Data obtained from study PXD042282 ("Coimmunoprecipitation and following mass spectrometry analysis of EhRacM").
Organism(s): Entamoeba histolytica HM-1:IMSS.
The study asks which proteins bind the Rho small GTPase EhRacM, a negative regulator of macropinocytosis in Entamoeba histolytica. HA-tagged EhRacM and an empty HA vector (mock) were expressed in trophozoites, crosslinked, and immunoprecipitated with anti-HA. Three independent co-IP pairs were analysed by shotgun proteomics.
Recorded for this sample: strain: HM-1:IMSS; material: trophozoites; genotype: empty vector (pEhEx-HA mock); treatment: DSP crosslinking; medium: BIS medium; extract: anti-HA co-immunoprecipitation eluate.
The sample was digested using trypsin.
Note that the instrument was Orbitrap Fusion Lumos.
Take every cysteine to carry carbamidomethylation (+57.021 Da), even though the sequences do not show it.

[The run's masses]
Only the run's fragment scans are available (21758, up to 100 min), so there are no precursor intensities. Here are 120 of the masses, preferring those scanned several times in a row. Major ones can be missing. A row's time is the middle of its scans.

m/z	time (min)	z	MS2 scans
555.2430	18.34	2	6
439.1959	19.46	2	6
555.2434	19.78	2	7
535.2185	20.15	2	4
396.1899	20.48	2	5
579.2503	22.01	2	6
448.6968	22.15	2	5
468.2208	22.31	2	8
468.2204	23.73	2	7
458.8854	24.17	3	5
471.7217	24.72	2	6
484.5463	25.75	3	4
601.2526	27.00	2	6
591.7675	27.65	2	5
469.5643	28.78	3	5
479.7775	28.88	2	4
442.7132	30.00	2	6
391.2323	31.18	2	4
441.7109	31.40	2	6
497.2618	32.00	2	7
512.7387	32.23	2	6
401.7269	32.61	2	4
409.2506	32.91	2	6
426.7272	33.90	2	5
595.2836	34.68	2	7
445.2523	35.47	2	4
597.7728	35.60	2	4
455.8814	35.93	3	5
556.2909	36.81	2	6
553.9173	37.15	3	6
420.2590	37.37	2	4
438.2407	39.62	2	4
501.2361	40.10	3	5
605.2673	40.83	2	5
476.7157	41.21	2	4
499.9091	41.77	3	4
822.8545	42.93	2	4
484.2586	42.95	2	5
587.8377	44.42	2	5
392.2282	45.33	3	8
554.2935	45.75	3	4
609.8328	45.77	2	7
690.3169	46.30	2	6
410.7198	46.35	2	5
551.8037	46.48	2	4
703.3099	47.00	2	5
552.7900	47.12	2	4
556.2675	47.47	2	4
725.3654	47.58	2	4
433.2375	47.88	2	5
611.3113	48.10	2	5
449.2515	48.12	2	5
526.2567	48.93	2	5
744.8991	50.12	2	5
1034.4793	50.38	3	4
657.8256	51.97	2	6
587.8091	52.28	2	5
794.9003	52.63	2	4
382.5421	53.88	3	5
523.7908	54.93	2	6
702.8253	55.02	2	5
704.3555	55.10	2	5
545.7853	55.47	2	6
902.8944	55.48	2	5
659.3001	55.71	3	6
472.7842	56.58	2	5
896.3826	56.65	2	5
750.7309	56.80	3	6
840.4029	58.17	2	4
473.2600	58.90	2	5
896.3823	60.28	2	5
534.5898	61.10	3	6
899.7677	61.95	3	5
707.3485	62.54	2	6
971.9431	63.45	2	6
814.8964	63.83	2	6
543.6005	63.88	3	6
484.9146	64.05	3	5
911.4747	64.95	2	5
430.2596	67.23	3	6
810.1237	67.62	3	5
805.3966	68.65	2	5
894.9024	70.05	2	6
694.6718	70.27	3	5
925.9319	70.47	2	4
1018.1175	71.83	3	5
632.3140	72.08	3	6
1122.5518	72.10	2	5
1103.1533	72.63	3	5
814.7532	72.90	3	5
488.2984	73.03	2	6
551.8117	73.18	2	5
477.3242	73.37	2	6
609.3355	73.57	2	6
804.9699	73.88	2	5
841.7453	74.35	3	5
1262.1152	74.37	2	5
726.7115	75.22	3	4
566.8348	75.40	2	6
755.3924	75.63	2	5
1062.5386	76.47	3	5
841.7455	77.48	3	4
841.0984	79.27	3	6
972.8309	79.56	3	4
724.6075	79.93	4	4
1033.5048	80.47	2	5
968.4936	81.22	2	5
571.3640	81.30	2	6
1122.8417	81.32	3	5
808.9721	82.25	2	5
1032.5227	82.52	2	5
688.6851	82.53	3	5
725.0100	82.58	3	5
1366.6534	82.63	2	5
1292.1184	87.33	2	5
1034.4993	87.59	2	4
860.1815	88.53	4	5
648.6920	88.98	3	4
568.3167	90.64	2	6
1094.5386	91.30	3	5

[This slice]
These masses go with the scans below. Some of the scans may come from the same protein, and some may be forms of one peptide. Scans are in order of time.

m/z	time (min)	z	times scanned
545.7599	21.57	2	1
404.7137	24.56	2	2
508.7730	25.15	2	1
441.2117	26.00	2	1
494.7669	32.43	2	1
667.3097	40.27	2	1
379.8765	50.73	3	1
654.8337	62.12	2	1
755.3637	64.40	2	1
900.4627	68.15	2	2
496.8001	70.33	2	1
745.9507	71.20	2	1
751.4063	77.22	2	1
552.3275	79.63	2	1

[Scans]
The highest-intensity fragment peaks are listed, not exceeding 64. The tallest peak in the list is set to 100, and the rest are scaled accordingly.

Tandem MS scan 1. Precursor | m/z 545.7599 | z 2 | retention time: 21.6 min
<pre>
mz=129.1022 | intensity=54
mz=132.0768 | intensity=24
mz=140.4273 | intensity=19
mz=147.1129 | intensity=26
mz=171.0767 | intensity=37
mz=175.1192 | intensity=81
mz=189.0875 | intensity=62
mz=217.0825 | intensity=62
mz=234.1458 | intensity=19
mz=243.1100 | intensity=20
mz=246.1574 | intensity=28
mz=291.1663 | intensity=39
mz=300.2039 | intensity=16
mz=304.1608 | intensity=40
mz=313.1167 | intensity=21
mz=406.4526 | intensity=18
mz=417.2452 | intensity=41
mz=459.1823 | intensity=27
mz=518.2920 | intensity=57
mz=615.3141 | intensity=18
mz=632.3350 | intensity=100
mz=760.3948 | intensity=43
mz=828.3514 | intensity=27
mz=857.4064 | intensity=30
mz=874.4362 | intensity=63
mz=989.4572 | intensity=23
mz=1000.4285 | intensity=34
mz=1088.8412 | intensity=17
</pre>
Peptide call: TDNQNTLER, probability 99%
Protein: Guanine nucleotide exchange factor, putative (EHI_182740, C4LV55)
Peak identities: [(175.1192, "y1"), (189.0875, "a2"), (217.0825, "b2"), (243.1100, "internal NQ"), (304.1608, "y2"), (313.1167, "b3-H2O"), (417.2452, "y3"), (459.1823, "b4"), (518.2920, "y4"), (615.3141, "y5-NH3"), (632.3350, "y5"), (760.3948, "y6"), (857.4064, "y7-NH3"), (874.4362, "y7"), (989.4572, "y8")]

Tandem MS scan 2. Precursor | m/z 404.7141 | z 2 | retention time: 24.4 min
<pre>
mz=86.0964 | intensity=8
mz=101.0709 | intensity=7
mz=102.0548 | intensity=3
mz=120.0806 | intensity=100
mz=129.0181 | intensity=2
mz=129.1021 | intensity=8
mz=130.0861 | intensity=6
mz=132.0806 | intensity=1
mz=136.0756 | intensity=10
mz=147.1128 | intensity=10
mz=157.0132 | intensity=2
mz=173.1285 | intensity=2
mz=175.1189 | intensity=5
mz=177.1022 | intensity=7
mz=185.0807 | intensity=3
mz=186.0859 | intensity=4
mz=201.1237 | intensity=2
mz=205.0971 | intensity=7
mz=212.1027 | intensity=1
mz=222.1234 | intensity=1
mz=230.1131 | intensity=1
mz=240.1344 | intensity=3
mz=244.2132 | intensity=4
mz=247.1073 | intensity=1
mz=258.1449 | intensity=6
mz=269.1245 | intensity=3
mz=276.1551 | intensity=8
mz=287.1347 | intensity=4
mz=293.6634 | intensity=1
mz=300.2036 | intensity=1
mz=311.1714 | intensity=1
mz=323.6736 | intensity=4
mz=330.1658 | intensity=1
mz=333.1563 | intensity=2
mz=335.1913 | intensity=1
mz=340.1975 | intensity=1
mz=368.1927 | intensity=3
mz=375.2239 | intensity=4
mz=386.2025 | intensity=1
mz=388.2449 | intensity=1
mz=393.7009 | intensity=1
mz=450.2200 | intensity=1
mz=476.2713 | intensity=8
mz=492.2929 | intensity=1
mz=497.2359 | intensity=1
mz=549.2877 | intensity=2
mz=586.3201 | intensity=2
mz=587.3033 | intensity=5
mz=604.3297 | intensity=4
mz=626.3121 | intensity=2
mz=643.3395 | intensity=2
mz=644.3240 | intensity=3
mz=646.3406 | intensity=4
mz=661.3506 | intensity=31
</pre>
Peptide call: FGQTVEK, probability 99%
Protein: PRA1 family protein (EHI_199660, C4M779)
Peak identities: [(101.0709, "immonium Q"), (102.0548, "immonium E"), (120.0806, "immonium F"), (129.1021, "y1-H2O"), (130.0861, "y1-NH3"), (147.1128, "y1"), (173.1285, "internal TV-CO"), (177.1022, "a2"), (186.0859, "internal GQ"), (201.1237, "internal TV"), (205.0971, "b2"), (212.1027, "internal QT-H2O"), (230.1131, "internal QT"), (258.1449, "y2-H2O"), (269.1245, "internal GQT-H2O"), (276.1551, "y2"), (287.1347, "internal GQT"), (293.6634, "y5-H2O++"), (330.1658, "internal TVE"), (333.1563, "b3"), (375.2239, "y3"), (386.2025, "internal GQTV"), (476.2713, "y4"), (586.3201, "y5-H2O"), (587.3033, "y5-NH3"), (604.3297, "y5"), (643.3395, "y6-H2O"), (644.3240, "y6-NH3"), (661.3506, "y6")]

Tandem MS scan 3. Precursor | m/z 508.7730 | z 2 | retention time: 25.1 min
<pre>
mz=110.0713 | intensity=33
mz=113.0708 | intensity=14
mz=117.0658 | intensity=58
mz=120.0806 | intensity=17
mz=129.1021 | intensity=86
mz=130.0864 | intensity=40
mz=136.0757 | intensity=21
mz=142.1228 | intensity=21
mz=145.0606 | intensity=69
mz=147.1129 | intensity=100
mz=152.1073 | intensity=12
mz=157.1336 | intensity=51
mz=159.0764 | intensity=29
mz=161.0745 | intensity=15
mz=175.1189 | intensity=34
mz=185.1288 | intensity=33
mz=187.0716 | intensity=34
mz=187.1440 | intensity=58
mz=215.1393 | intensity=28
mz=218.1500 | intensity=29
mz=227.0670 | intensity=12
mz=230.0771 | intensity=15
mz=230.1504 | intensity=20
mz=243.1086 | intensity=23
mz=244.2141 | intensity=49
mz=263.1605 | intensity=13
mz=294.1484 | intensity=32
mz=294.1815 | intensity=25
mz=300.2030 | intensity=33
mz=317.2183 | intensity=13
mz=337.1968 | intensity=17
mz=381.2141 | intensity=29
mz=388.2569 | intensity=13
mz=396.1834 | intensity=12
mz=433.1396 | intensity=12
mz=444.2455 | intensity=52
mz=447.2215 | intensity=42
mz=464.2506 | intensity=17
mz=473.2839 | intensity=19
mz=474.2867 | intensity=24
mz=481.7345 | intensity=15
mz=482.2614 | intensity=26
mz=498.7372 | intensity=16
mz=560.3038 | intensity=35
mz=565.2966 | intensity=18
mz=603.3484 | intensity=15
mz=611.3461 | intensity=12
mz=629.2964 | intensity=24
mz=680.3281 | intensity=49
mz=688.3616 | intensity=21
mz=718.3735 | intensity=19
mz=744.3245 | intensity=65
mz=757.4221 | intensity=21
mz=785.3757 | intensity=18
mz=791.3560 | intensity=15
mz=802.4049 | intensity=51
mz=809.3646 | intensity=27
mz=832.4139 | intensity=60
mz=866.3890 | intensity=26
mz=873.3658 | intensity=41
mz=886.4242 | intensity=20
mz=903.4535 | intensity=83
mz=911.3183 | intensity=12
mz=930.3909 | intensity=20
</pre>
Peptide call: LANDQSAGIK, probability 99%
Protein: HEAT repeat domain containing protein (EHI_068630, C4LU53)
Peak identities: [(129.1021, "y1-H2O"), (130.0864, "y1-NH3"), (147.1129, "y1"), (157.1336, "a2"), (185.1288, "b2"), (317.2183, "y3"), (388.2569, "y4"), (396.1834, "b4-H2O"), (603.3484, "y6"), (718.3735, "y7"), (832.4139, "y8"), (886.4242, "y9-NH3"), (903.4535, "y9")]
Probable second peptide in the scan: SGEDM(ox)TSFK [z=2] - b2 145.0606, y2 294.1815, y3 381.2141, y4 482.2614, y5 629.2964, y6 744.3245, y7 873.3658, y8 930.3909

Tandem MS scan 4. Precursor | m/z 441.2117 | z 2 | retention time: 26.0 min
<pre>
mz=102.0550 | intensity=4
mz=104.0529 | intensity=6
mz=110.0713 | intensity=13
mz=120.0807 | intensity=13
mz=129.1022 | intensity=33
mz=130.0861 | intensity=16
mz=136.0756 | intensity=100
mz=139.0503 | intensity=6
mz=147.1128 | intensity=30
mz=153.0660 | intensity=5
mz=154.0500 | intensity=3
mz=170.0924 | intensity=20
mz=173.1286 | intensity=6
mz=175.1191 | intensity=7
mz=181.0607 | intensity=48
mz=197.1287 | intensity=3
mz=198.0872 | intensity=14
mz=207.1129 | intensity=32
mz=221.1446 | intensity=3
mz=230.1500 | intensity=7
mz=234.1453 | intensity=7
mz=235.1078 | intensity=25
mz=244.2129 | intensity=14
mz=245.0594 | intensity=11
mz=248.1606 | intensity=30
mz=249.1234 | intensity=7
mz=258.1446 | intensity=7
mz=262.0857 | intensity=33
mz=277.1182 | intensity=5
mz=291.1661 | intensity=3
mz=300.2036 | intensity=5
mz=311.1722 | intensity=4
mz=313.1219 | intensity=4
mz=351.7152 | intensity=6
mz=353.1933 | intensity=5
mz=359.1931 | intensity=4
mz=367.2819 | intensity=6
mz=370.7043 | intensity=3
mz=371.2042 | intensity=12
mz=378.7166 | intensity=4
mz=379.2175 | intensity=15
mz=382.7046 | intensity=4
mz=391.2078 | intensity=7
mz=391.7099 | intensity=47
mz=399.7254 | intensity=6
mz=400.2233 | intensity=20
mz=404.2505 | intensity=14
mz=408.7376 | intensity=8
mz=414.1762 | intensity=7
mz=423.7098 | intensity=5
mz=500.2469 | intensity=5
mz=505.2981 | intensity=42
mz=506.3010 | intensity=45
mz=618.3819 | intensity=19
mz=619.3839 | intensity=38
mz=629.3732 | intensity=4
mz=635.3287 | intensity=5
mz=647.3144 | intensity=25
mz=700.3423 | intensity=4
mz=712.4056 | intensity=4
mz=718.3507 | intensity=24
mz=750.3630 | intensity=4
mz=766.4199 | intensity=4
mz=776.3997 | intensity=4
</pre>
Peptide call: YAFEHSK, probability 99%
Protein: Heat shock protein 70, putative (EHI_133950, B1N3C9)
Peak identities: [(102.0550, "immonium E"), (110.0713, "immonium H"), (120.0807, "immonium F"), (129.1022, "y1-H2O"), (130.0861, "y1-NH3"), (136.0756, "immonium Y"), (147.1128, "y1"), (207.1129, "a2"), (234.1453, "y2"), (235.1078, "b2"), (353.1933, "y3-H2O"), (371.2042, "y3"), (414.1762, "internal FEH"), (500.2469, "y4"), (647.3144, "y5"), (700.3423, "y6-H2O"), (718.3507, "y6")]

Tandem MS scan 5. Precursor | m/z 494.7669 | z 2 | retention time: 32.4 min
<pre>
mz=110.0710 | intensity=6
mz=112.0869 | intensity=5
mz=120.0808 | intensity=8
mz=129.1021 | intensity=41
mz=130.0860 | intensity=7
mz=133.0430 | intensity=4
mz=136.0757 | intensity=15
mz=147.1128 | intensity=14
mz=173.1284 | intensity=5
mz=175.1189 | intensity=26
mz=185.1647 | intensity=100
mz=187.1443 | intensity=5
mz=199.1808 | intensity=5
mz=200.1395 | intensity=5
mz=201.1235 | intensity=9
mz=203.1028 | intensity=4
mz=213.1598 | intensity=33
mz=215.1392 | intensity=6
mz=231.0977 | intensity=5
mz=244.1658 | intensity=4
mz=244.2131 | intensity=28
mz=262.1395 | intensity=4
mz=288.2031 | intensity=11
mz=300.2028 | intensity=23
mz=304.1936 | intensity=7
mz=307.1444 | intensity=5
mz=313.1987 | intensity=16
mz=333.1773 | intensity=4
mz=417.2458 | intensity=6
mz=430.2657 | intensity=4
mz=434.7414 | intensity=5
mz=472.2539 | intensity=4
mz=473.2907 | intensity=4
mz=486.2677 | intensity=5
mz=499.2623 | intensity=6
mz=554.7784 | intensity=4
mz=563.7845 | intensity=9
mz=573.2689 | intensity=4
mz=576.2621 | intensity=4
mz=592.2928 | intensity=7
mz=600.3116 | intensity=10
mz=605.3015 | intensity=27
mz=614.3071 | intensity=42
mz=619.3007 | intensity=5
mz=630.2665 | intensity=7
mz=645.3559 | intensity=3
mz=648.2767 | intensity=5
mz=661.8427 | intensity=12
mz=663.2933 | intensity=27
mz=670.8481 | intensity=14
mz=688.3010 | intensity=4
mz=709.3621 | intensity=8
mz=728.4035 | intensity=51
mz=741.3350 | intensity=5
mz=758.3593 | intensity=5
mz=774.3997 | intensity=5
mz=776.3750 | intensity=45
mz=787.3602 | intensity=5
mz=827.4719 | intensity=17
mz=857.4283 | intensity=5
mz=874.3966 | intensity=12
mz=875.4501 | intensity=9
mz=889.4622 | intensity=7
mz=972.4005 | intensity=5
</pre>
Peptide call: VLISNEADK, probability 90%
Protein: HEAT repeat domain containing protein (EHI_068630, C4LU53)
Peak identities: [(129.1021, "y1-H2O"), (130.0860, "y1-NH3"), (147.1128, "y1"), (185.1647, "a2"), (213.1598, "b2"), (262.1395, "y2"), (333.1773, "y3"), (576.2621, "y5"), (663.2933, "y6"), (776.3750, "y7"), (889.4622, "y8")]

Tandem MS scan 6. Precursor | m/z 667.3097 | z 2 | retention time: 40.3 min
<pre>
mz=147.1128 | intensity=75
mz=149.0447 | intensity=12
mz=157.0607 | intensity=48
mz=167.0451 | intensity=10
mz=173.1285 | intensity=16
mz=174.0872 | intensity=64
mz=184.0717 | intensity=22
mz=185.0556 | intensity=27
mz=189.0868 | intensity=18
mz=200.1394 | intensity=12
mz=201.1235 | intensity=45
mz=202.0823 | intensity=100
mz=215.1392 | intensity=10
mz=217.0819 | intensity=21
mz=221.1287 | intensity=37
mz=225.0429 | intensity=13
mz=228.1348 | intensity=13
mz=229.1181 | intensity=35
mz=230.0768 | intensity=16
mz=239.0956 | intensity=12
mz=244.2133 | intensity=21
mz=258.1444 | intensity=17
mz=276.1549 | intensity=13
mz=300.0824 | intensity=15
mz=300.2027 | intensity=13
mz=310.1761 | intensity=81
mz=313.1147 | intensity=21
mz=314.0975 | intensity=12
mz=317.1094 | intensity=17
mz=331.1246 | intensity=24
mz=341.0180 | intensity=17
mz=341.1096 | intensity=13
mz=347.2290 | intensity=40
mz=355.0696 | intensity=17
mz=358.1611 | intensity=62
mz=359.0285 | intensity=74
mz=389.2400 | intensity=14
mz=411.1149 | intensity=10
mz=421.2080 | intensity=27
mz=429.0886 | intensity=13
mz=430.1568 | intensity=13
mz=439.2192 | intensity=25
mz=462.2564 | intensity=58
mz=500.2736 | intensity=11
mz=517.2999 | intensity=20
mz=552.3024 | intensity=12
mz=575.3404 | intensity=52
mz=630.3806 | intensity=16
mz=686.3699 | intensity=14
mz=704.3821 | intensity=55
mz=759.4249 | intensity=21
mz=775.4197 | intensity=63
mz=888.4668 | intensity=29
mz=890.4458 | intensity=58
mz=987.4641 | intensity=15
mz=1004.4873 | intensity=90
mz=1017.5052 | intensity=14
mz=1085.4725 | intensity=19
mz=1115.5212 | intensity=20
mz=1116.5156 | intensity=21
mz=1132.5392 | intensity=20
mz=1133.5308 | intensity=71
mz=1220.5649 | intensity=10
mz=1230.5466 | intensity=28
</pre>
Peptide call: SNDEEEIQIEK, probability 99%
Protein: Heat shock protein 70, putative (EHI_133950, B1N3C9)
Peak identities: [(147.1128, "y1"), (174.0872, "a2"), (184.0717, "b2-H2O"), (185.0556, "b2-NH3"), (202.0823, "b2"), (258.1444, "y2-H2O"), (276.1549, "y2"), (300.0824, "b3-NH3"), (317.1094, "b3"), (389.2400, "y3"), (500.2736, "y4-NH3"), (517.2999, "y4"), (630.3806, "y5"), (759.4249, "y6"), (888.4668, "y7"), (1017.5052, "y8"), (1132.5392, "y9")]

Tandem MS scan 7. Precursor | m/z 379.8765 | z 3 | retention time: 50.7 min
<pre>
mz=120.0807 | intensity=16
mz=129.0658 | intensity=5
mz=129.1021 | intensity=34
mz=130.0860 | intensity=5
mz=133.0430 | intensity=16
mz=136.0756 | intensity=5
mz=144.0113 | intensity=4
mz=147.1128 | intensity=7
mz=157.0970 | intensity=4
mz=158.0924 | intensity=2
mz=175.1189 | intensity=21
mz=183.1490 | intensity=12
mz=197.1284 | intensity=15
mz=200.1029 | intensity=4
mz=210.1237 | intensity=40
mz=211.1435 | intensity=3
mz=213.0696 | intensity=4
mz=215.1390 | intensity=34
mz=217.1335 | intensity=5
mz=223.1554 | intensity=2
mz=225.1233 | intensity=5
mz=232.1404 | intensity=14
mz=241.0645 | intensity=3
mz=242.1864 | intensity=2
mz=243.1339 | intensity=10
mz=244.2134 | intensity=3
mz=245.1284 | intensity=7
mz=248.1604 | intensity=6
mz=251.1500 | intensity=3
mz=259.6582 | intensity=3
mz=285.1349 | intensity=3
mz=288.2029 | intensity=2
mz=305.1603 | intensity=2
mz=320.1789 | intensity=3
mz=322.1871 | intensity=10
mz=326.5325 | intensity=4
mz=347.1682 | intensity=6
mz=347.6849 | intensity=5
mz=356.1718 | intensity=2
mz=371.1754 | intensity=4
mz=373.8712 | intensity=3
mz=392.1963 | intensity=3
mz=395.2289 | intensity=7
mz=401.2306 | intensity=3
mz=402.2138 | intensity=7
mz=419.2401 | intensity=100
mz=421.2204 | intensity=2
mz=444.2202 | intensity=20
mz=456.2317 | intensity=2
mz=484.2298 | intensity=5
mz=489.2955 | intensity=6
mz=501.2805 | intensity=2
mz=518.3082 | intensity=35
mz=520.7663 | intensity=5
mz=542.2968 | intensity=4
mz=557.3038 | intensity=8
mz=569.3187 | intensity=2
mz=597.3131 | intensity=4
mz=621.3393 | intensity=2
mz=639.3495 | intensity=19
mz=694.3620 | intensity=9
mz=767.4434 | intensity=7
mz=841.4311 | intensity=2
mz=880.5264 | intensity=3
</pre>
Peptide call: CPIKPFFTK, probability 99%
Protein: PRA1 family protein (EHI_199660, C4M779)
Peak identities: [(120.0807, "immonium F"), (129.1021, "y1-H2O"), (130.0860, "y1-NH3"), (133.0430, "a1"), (147.1128, "y1"), (248.1604, "y2"), (320.1789, "y5++"), (326.5325, "y8+++"), (371.1754, "b3"), (373.8712, "parent-H2O+++"), (395.2289, "y3"), (489.2955, "y8++"), (542.2968, "y4"), (621.3393, "y5-H2O"), (639.3495, "y5"), (767.4434, "y6"), (880.5264, "y7")]

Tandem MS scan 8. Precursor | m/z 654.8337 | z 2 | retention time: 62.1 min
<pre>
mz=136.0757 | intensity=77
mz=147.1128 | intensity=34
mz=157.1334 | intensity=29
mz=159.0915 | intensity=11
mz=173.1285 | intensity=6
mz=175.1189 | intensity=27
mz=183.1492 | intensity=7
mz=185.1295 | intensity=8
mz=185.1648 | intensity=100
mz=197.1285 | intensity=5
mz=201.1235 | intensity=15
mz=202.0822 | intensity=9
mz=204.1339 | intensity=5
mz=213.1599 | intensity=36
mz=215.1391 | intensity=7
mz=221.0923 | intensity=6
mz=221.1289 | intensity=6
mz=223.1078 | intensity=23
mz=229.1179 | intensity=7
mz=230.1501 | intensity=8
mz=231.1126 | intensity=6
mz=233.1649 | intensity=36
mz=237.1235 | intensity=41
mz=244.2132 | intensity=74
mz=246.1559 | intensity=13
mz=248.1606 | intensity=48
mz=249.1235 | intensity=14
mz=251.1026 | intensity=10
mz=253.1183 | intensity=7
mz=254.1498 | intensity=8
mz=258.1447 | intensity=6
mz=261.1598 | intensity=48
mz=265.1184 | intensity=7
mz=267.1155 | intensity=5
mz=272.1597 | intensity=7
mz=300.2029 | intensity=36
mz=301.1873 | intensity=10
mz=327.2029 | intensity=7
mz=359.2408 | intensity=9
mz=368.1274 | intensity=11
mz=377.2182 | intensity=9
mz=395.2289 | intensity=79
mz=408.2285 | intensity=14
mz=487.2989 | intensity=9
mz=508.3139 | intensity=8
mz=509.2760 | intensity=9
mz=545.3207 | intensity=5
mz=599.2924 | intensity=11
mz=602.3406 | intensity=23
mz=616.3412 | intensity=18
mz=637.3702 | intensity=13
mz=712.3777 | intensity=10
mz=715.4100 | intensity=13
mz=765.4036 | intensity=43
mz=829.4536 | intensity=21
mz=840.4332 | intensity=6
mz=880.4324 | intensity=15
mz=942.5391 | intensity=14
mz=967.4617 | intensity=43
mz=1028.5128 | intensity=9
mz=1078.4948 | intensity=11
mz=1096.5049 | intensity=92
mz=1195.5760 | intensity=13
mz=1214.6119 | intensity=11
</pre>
Peptide call: LVESDYGWIAR, probability 99%
Protein: HEAT repeat domain containing protein (EHI_068630, C4LU53)
Peak identities: [(136.0757, "immonium Y"), (159.0915, "immonium W"), (175.1189, "y1"), (185.1648, "a2"), (213.1599, "b2"), (246.1559, "y2"), (359.2408, "y3"), (545.3207, "y4"), (602.3406, "y5"), (765.4036, "y6"), (880.4324, "y7"), (967.4617, "y8"), (1078.4948, "y9-H2O"), (1096.5049, "y9"), (1195.5760, "y10")]

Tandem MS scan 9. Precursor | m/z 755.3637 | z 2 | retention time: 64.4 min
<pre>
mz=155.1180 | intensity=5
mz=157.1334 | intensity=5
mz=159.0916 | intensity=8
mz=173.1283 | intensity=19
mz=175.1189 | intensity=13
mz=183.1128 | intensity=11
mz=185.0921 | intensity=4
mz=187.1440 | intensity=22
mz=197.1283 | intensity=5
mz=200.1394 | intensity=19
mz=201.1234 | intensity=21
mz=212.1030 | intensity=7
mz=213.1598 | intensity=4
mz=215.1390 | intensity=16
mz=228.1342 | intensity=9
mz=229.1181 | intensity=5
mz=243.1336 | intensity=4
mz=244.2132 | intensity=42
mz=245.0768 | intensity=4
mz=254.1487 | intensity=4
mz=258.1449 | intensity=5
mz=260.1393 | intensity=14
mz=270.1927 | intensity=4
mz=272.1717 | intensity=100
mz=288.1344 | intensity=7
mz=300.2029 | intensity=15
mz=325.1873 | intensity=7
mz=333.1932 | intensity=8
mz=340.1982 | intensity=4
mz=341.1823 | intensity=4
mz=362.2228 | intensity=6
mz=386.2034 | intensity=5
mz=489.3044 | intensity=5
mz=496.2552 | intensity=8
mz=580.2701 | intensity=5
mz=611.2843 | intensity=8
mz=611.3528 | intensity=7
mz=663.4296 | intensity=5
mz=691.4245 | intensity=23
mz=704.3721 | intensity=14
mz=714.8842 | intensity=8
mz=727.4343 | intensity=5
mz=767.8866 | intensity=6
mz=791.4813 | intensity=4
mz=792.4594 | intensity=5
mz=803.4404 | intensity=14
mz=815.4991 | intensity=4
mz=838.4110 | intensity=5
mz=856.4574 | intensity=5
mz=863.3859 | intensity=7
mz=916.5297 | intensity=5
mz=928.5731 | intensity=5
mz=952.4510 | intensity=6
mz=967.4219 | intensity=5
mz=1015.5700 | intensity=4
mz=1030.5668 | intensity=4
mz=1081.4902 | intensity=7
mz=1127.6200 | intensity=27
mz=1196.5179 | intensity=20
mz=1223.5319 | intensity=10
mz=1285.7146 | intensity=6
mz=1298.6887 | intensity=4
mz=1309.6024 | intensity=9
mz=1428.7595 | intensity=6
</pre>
Peptide call: VTIDENNLDYWK, probability 99%
Protein: Ubiquitin-conjugating enzyme family protein (EHI_164400, C4M1S2)
Peak identities: [(159.0916, "immonium W"), (173.1283, "a2"), (183.1128, "b2-H2O"), (201.1234, "b2"), (333.1932, "y2"), (496.2552, "y3"), (611.2843, "y4"), (838.4110, "y6"), (952.4510, "y7"), (1081.4902, "y8"), (1196.5179, "y9"), (1309.6024, "y10")]

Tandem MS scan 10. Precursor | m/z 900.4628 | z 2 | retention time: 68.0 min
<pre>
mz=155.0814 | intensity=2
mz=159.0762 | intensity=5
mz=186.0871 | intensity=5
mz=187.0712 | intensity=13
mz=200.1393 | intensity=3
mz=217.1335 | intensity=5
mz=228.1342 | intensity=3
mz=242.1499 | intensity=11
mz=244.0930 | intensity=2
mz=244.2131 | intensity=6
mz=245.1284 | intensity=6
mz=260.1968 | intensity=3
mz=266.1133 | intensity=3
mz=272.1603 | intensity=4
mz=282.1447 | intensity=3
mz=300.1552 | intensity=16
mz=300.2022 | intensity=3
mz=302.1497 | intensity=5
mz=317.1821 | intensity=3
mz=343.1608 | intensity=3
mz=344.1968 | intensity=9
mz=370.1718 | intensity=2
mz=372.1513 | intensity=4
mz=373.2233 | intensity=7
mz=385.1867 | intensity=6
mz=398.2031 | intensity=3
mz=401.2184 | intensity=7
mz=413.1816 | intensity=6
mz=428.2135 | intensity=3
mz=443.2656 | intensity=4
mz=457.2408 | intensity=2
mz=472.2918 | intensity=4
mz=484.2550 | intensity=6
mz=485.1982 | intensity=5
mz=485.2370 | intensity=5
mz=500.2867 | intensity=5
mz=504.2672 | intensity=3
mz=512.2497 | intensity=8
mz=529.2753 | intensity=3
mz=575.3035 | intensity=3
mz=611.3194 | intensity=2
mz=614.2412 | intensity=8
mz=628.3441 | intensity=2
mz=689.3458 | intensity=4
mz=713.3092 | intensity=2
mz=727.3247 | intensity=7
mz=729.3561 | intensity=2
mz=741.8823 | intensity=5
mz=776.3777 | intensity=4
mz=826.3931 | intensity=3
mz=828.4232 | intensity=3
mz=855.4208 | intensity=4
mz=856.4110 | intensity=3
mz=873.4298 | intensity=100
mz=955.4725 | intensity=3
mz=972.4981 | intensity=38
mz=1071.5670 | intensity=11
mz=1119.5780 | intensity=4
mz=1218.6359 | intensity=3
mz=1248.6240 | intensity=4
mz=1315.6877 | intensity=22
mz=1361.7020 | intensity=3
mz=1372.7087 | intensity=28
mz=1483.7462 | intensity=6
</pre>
Peptide call: DAIQGPFVVPSNADEIK, probability 99%
Protein: PRA1 family protein (EHI_199660, C4M779)
Peak identities: [(155.0814, "internal GP"), (159.0762, "a2"), (186.0871, "internal QG"), (187.0712, "b2"), (217.1335, "internal PF-CO"), (242.1499, "internal IQ"), (245.1284, "internal PF"), (260.1968, "y2"), (272.1603, "a3"), (282.1447, "b3-H2O"), (300.1552, "b3"), (302.1497, "internal GPF"), (344.1968, "internal PFV"), (370.1718, "internal PSNA"), (398.2031, "internal VPSN"), (401.2184, "internal GPFV"), (428.2135, "b4"), (443.2656, "internal PFVV"), (457.2408, "a5"), (485.1982, "internal PSNAD"), (485.2370, "b5"), (504.2672, "y4"), (575.3035, "y5"), (614.2412, "internal PSNADE"), (689.3458, "y6"), (729.3561, "b7"), (741.8823, "y14-H2O++"), (776.3777, "y7"), (828.4232, "b8"), (855.4208, "y8-H2O"), (856.4110, "y8-NH3"), (873.4298, "y8"), (955.4725, "y9-NH3"), (972.4981, "y9"), (1071.5670, "y10"), (1218.6359, "y11"), (1315.6877, "y12"), (1372.7087, "y13"), (1483.7462, "y14-NH3")]

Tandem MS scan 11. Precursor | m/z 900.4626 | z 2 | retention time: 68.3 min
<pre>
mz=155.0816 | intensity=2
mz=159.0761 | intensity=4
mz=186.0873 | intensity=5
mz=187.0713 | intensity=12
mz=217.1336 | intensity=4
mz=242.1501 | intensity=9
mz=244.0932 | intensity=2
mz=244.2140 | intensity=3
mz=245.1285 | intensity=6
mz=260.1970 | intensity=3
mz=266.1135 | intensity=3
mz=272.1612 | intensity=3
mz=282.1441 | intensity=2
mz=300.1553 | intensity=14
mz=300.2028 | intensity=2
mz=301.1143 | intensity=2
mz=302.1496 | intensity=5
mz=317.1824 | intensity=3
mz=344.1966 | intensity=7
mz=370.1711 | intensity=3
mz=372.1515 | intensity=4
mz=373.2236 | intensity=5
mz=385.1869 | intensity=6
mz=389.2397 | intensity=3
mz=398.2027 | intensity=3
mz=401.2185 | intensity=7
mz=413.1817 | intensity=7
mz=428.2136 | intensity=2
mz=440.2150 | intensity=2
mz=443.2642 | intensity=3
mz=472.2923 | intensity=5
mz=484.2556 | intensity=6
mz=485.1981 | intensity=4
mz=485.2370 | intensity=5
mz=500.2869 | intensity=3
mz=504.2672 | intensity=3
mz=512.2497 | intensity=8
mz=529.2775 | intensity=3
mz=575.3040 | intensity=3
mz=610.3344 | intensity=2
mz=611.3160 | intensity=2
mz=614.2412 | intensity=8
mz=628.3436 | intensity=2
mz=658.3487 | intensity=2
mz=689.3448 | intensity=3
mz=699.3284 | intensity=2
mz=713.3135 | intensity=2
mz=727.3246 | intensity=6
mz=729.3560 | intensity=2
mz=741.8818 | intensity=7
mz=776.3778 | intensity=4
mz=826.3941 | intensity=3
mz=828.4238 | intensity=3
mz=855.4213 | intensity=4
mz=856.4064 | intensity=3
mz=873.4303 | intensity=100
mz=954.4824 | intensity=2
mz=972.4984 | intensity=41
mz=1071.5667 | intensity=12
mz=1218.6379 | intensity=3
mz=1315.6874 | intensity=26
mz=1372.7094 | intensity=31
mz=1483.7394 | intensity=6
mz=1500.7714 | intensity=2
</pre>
The same precursor as scan 10 and at about the same time. Recurring here: scan 10's y6, y7, y8, y9, y10, y11, y12 and y13.
Peptide call: DAIQGPFVVPSNADEIK, probability 99%
Protein: PRA1 family protein (EHI_199660, C4M779)
Peak identities: [(155.0816, "internal GP"), (159.0761, "a2"), (186.0873, "internal QG"), (187.0713, "b2"), (217.1336, "internal PF-CO"), (242.1501, "internal IQ"), (245.1285, "internal PF"), (260.1970, "y2"), (272.1612, "a3"), (282.1441, "b3-H2O"), (300.1553, "b3"), (301.1143, "internal NAD"), (302.1496, "internal GPF"), (344.1966, "internal PFV"), (370.1711, "internal PSNA"), (389.2397, "y3"), (398.2027, "internal VPSN"), (401.2185, "internal GPFV"), (428.2136, "b4"), (443.2642, "internal PFVV"), (485.1981, "internal PSNAD"), (485.2370, "b5"), (504.2672, "y4"), (575.3040, "y5"), (614.2412, "internal PSNADE"), (658.3487, "y12++"), (689.3448, "y6"), (729.3560, "b7"), (741.8818, "y14-H2O++"), (776.3778, "y7"), (828.4238, "b8"), (855.4213, "y8-H2O"), (856.4064, "y8-NH3"), (873.4303, "y8"), (954.4824, "y9-H2O"), (972.4984, "y9"), (1071.5667, "y10"), (1218.6379, "y11"), (1315.6874, "y12"), (1372.7094, "y13"), (1483.7394, "y14-NH3"), (1500.7714, "y14")]

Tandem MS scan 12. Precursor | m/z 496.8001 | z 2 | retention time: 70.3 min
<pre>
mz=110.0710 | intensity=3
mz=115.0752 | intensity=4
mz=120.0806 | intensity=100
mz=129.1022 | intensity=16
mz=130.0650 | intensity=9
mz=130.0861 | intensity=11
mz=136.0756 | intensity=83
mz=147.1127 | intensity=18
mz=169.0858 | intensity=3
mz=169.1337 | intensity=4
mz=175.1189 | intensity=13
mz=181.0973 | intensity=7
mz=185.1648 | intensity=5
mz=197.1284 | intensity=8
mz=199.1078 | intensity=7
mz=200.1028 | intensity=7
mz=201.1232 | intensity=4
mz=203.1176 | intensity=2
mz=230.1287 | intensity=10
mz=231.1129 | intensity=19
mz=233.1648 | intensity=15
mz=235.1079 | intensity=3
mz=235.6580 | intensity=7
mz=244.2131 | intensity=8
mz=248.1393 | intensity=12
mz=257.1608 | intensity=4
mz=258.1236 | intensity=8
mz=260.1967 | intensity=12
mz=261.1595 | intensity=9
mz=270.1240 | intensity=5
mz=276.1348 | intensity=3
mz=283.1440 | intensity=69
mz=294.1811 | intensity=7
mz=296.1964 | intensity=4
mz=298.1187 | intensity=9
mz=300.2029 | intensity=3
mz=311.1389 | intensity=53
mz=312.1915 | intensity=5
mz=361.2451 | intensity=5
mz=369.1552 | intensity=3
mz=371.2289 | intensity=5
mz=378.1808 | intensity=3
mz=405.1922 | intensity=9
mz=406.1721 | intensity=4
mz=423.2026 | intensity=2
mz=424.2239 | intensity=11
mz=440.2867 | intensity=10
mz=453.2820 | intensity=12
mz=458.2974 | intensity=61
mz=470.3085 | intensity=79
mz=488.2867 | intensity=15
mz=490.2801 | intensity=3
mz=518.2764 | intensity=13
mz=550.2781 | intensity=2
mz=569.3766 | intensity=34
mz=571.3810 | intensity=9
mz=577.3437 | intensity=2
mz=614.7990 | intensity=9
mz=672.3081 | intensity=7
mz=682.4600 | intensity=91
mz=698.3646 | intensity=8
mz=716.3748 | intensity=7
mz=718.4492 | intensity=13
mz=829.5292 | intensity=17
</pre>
Peptide call: YFLVPVVR, probability 99%
Protein: HEAT repeat domain containing protein (EHI_068630, C4LU53)
Peak identities: [(120.0806, "immonium F"), (136.0756, "immonium Y"), (169.1337, "internal VP-CO"), (175.1189, "y1"), (197.1284, "internal VP"), (233.1648, "internal FL-CO"), (235.6580, "y4++"), (257.1608, "y2-NH3"), (261.1595, "internal FL"), (283.1440, "a2"), (296.1964, "internal VPV"), (311.1389, "b2"), (424.2239, "b3"), (453.2820, "y4-NH3"), (470.3085, "y4"), (488.2867, "parent-NH3++"), (569.3766, "y5"), (682.4600, "y6"), (829.5292, "y7")]
Probable second peptide in the scan: QFFIPTIK [z=2] - y1 147.1127, y2 260.1967, b2 276.1348, y3 361.2451, b3 423.2026, y4 458.2974, y5 571.3810, y6 718.4492

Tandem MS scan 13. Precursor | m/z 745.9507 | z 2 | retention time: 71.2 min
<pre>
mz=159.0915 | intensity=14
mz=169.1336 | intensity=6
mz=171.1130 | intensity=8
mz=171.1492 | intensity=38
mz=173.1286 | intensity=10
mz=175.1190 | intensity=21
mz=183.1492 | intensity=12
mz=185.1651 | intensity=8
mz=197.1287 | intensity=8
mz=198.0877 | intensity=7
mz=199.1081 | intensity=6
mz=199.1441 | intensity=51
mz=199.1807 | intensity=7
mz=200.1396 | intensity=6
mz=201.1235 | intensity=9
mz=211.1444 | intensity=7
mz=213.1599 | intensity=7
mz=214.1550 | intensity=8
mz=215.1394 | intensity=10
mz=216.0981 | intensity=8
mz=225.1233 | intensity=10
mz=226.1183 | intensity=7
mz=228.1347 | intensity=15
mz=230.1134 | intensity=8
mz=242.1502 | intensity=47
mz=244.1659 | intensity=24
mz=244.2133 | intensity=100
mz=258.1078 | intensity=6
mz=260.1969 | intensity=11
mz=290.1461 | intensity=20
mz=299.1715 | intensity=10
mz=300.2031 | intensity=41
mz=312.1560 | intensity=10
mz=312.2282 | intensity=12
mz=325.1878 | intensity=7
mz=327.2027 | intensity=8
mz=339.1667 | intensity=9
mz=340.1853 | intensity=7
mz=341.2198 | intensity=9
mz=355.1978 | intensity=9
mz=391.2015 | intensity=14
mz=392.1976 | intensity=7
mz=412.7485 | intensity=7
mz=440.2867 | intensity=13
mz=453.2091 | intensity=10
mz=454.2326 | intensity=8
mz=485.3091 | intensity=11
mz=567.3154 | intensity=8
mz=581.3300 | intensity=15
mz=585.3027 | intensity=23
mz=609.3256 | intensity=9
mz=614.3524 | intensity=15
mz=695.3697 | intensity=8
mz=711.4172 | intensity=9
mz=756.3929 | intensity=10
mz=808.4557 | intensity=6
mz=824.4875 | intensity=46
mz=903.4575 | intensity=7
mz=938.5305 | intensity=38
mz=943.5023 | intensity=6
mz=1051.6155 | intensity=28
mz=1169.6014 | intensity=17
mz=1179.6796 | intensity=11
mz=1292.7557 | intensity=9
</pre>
Peptide call: VVLQINPIELQPK, probability 99%
Protein: Guanine nucleotide exchange factor, putative (EHI_182740, C4LV55)
Peak identities: [(171.1492, "a2"), (199.1441, "b2"), (244.1659, "y2"), (312.2282, "b3"), (325.1878, "internal INP"), (340.1853, "internal PIE"), (341.2198, "internal VLQ"), (355.1978, "y3-NH3"), (412.7485, "y7++"), (440.2867, "b4"), (454.2326, "internal NPIE"), (485.3091, "y4"), (581.3300, "y10-H2O++"), (614.3524, "y5"), (824.4875, "y7"), (938.5305, "y8"), (1051.6155, "y9"), (1179.6796, "y10"), (1292.7557, "y11")]

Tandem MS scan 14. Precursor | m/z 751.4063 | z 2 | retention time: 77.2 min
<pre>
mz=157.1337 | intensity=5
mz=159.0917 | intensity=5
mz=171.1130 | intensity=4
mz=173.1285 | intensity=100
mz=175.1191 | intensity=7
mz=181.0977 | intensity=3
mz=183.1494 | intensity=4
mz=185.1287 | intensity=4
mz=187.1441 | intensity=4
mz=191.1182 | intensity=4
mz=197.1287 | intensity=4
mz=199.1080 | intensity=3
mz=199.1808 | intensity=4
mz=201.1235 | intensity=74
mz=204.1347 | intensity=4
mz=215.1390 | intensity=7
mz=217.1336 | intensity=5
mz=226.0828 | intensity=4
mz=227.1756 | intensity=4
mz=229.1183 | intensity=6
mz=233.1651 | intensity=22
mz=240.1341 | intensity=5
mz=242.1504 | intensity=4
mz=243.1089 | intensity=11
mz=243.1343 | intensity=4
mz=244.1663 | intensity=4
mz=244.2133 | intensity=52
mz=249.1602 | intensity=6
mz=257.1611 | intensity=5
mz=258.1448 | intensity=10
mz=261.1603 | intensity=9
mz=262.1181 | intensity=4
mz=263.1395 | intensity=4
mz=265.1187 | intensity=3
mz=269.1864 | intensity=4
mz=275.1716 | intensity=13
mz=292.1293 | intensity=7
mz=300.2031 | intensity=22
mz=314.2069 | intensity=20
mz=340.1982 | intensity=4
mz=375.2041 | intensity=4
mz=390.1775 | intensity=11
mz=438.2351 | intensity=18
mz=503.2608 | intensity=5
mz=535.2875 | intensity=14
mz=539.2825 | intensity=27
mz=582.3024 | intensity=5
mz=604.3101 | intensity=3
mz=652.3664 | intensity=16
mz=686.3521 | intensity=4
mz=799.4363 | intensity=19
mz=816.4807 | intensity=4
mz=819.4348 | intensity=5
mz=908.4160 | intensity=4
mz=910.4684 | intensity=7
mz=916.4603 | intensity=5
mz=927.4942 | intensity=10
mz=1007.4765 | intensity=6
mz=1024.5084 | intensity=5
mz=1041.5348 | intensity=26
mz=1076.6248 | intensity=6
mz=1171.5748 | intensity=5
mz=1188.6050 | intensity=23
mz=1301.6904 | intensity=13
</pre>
Peptide call: SILFNQFLTYQK, probability 99%
Protein: HEAT repeat domain containing protein (EHI_068630, C4LU53)
Peak identities: [(173.1285, "a2"), (187.1441, "internal LT-CO"), (197.1287, "internal LT-H2O"), (199.1808, "internal IL-CO"), (201.1235, "b2"), (215.1390, "internal LT"), (227.1756, "internal IL"), (233.1651, "internal LF-CO"), (243.1089, "internal NQ"), (257.1611, "y2-H2O"), (258.1448, "y2-NH3"), (261.1603, "internal LF"), (262.1181, "internal FN"), (265.1187, "internal TY"), (275.1716, "y2"), (292.1293, "internal YQ"), (314.2069, "b3"), (375.2041, "internal LFN"), (390.1775, "internal FNQ"), (438.2351, "y3"), (503.2608, "internal LFNQ"), (539.2825, "y4"), (652.3664, "y5"), (686.3521, "b6-NH3"), (799.4363, "y6"), (910.4684, "y7-NH3"), (927.4942, "y7"), (1024.5084, "y8-NH3"), (1041.5348, "y8"), (1171.5748, "y9-NH3"), (1188.6050, "y9"), (1301.6904, "y10")]

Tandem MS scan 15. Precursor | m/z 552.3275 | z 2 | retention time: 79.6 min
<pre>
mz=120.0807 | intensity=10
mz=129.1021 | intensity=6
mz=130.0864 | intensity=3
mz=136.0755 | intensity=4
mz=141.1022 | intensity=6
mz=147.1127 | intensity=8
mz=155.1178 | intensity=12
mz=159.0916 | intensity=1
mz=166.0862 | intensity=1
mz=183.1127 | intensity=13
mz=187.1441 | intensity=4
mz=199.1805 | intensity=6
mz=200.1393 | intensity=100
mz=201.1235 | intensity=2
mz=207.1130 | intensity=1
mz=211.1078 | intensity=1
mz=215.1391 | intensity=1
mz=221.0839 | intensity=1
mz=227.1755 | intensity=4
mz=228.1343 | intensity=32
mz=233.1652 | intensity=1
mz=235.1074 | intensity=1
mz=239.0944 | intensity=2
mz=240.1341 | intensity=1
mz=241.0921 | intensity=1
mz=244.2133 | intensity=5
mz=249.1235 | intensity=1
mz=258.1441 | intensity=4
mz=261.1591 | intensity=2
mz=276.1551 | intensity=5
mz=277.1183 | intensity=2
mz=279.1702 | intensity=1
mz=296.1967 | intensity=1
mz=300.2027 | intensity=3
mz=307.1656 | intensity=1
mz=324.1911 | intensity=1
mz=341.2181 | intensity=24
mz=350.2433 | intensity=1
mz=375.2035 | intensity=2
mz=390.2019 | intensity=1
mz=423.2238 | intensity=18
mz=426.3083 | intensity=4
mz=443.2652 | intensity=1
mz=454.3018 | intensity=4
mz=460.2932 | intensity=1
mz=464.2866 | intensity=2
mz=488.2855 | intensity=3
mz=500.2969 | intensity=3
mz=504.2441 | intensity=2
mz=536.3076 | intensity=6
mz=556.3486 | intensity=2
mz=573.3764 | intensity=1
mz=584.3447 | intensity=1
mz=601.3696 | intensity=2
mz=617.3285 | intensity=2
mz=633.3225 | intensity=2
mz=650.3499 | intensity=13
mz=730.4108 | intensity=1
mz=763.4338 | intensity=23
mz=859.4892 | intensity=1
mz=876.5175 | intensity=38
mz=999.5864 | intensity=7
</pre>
Peptide call: NILLNIFEK, probability 99%
Protein: HEAT repeat domain containing protein (EHI_068630, C4LU53)
Peak identities: [(120.0807, "immonium F"), (129.1021, "y1-H2O"), (130.0864, "y1-NH3"), (147.1127, "y1"), (199.1805, "internal IL-CO"), (200.1393, "a2"), (211.1078, "b2-NH3"), (227.1755, "internal IL"), (228.1343, "b2"), (233.1652, "internal IF-CO"), (249.1235, "internal FE-CO"), (258.1441, "y2-H2O"), (261.1591, "internal IF"), (276.1551, "y2"), (277.1183, "internal FE"), (324.1911, "b3-NH3"), (341.2181, "b3"), (375.2035, "internal NIF"), (390.2019, "internal IFE"), (423.2238, "y3"), (426.3083, "a4"), (454.3018, "b4"), (488.2855, "internal LNIF"), (504.2441, "internal NIFE"), (536.3076, "y4"), (633.3225, "y5-NH3"), (650.3499, "y5"), (763.4338, "y6"), (859.4892, "y7-NH3"), (876.5175, "y7")]

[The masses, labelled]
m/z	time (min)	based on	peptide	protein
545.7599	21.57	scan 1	TDNQNTLER	Guanine nucleotide exchange factor, putative (C4LV55)
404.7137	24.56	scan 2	FGQTVEK	PRA1 family protein (C4M779)
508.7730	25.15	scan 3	LANDQSAGIK	HEAT repeat domain containing protein (C4LU53)
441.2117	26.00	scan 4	YAFEHSK	Heat shock protein 70, putative (B1N3C9)
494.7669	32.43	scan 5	VLISNEADK	HEAT repeat domain containing protein (C4LU53)
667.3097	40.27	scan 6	SNDEEEIQIEK	Heat shock protein 70, putative (B1N3C9)
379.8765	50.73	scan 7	CPIKPFFTK	PRA1 family protein (C4M779)
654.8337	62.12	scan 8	LVESDYGWIAR	HEAT repeat domain containing protein (C4LU53)
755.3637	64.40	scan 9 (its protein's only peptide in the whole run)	VTIDENNLDYWK	Ubiquitin-conjugating enzyme family protein (C4M1S2) (rests on one peptide)
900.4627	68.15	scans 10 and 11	DAIQGPFVVPSNADEIK	PRA1 family protein (C4M779)
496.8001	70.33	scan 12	YFLVPVVR	HEAT repeat domain containing protein (C4LU53)
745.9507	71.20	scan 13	VVLQINPIELQPK	Guanine nucleotide exchange factor, putative (C4LV55)
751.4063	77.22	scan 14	SILFNQFLTYQK	HEAT repeat domain containing protein (C4LU53)
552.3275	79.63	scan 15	NILLNIFEK	HEAT repeat domain containing protein (C4LU53)

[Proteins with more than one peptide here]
- Scans 1 and 13: 2 peptides of Guanine nucleotide exchange factor, putative (EHI_182740, C4LV55). These scans cover residues 233-241 and 357-369 of its 732 residues.
- Scans 2, 7, 10 and 11: 3 peptides of PRA1 family protein (EHI_199660, C4M779). These scans cover residues 9-17, 24-40 and 151-157 of its 193 residues.
- Scans 3, 5, 8, 12, 14 and 15: 6 peptides of HEAT repeat domain containing protein (EHI_068630, C4LU53). These scans cover residues 39-47, 121-128, 152-162, 349-367 and 452-463 of its 551 residues.
- Scans 4 and 6: 2 peptides of Heat shock protein 70, putative (EHI_133950, B1N3C9). These scans cover residues 390-396 and 503-513 of its 523 residues.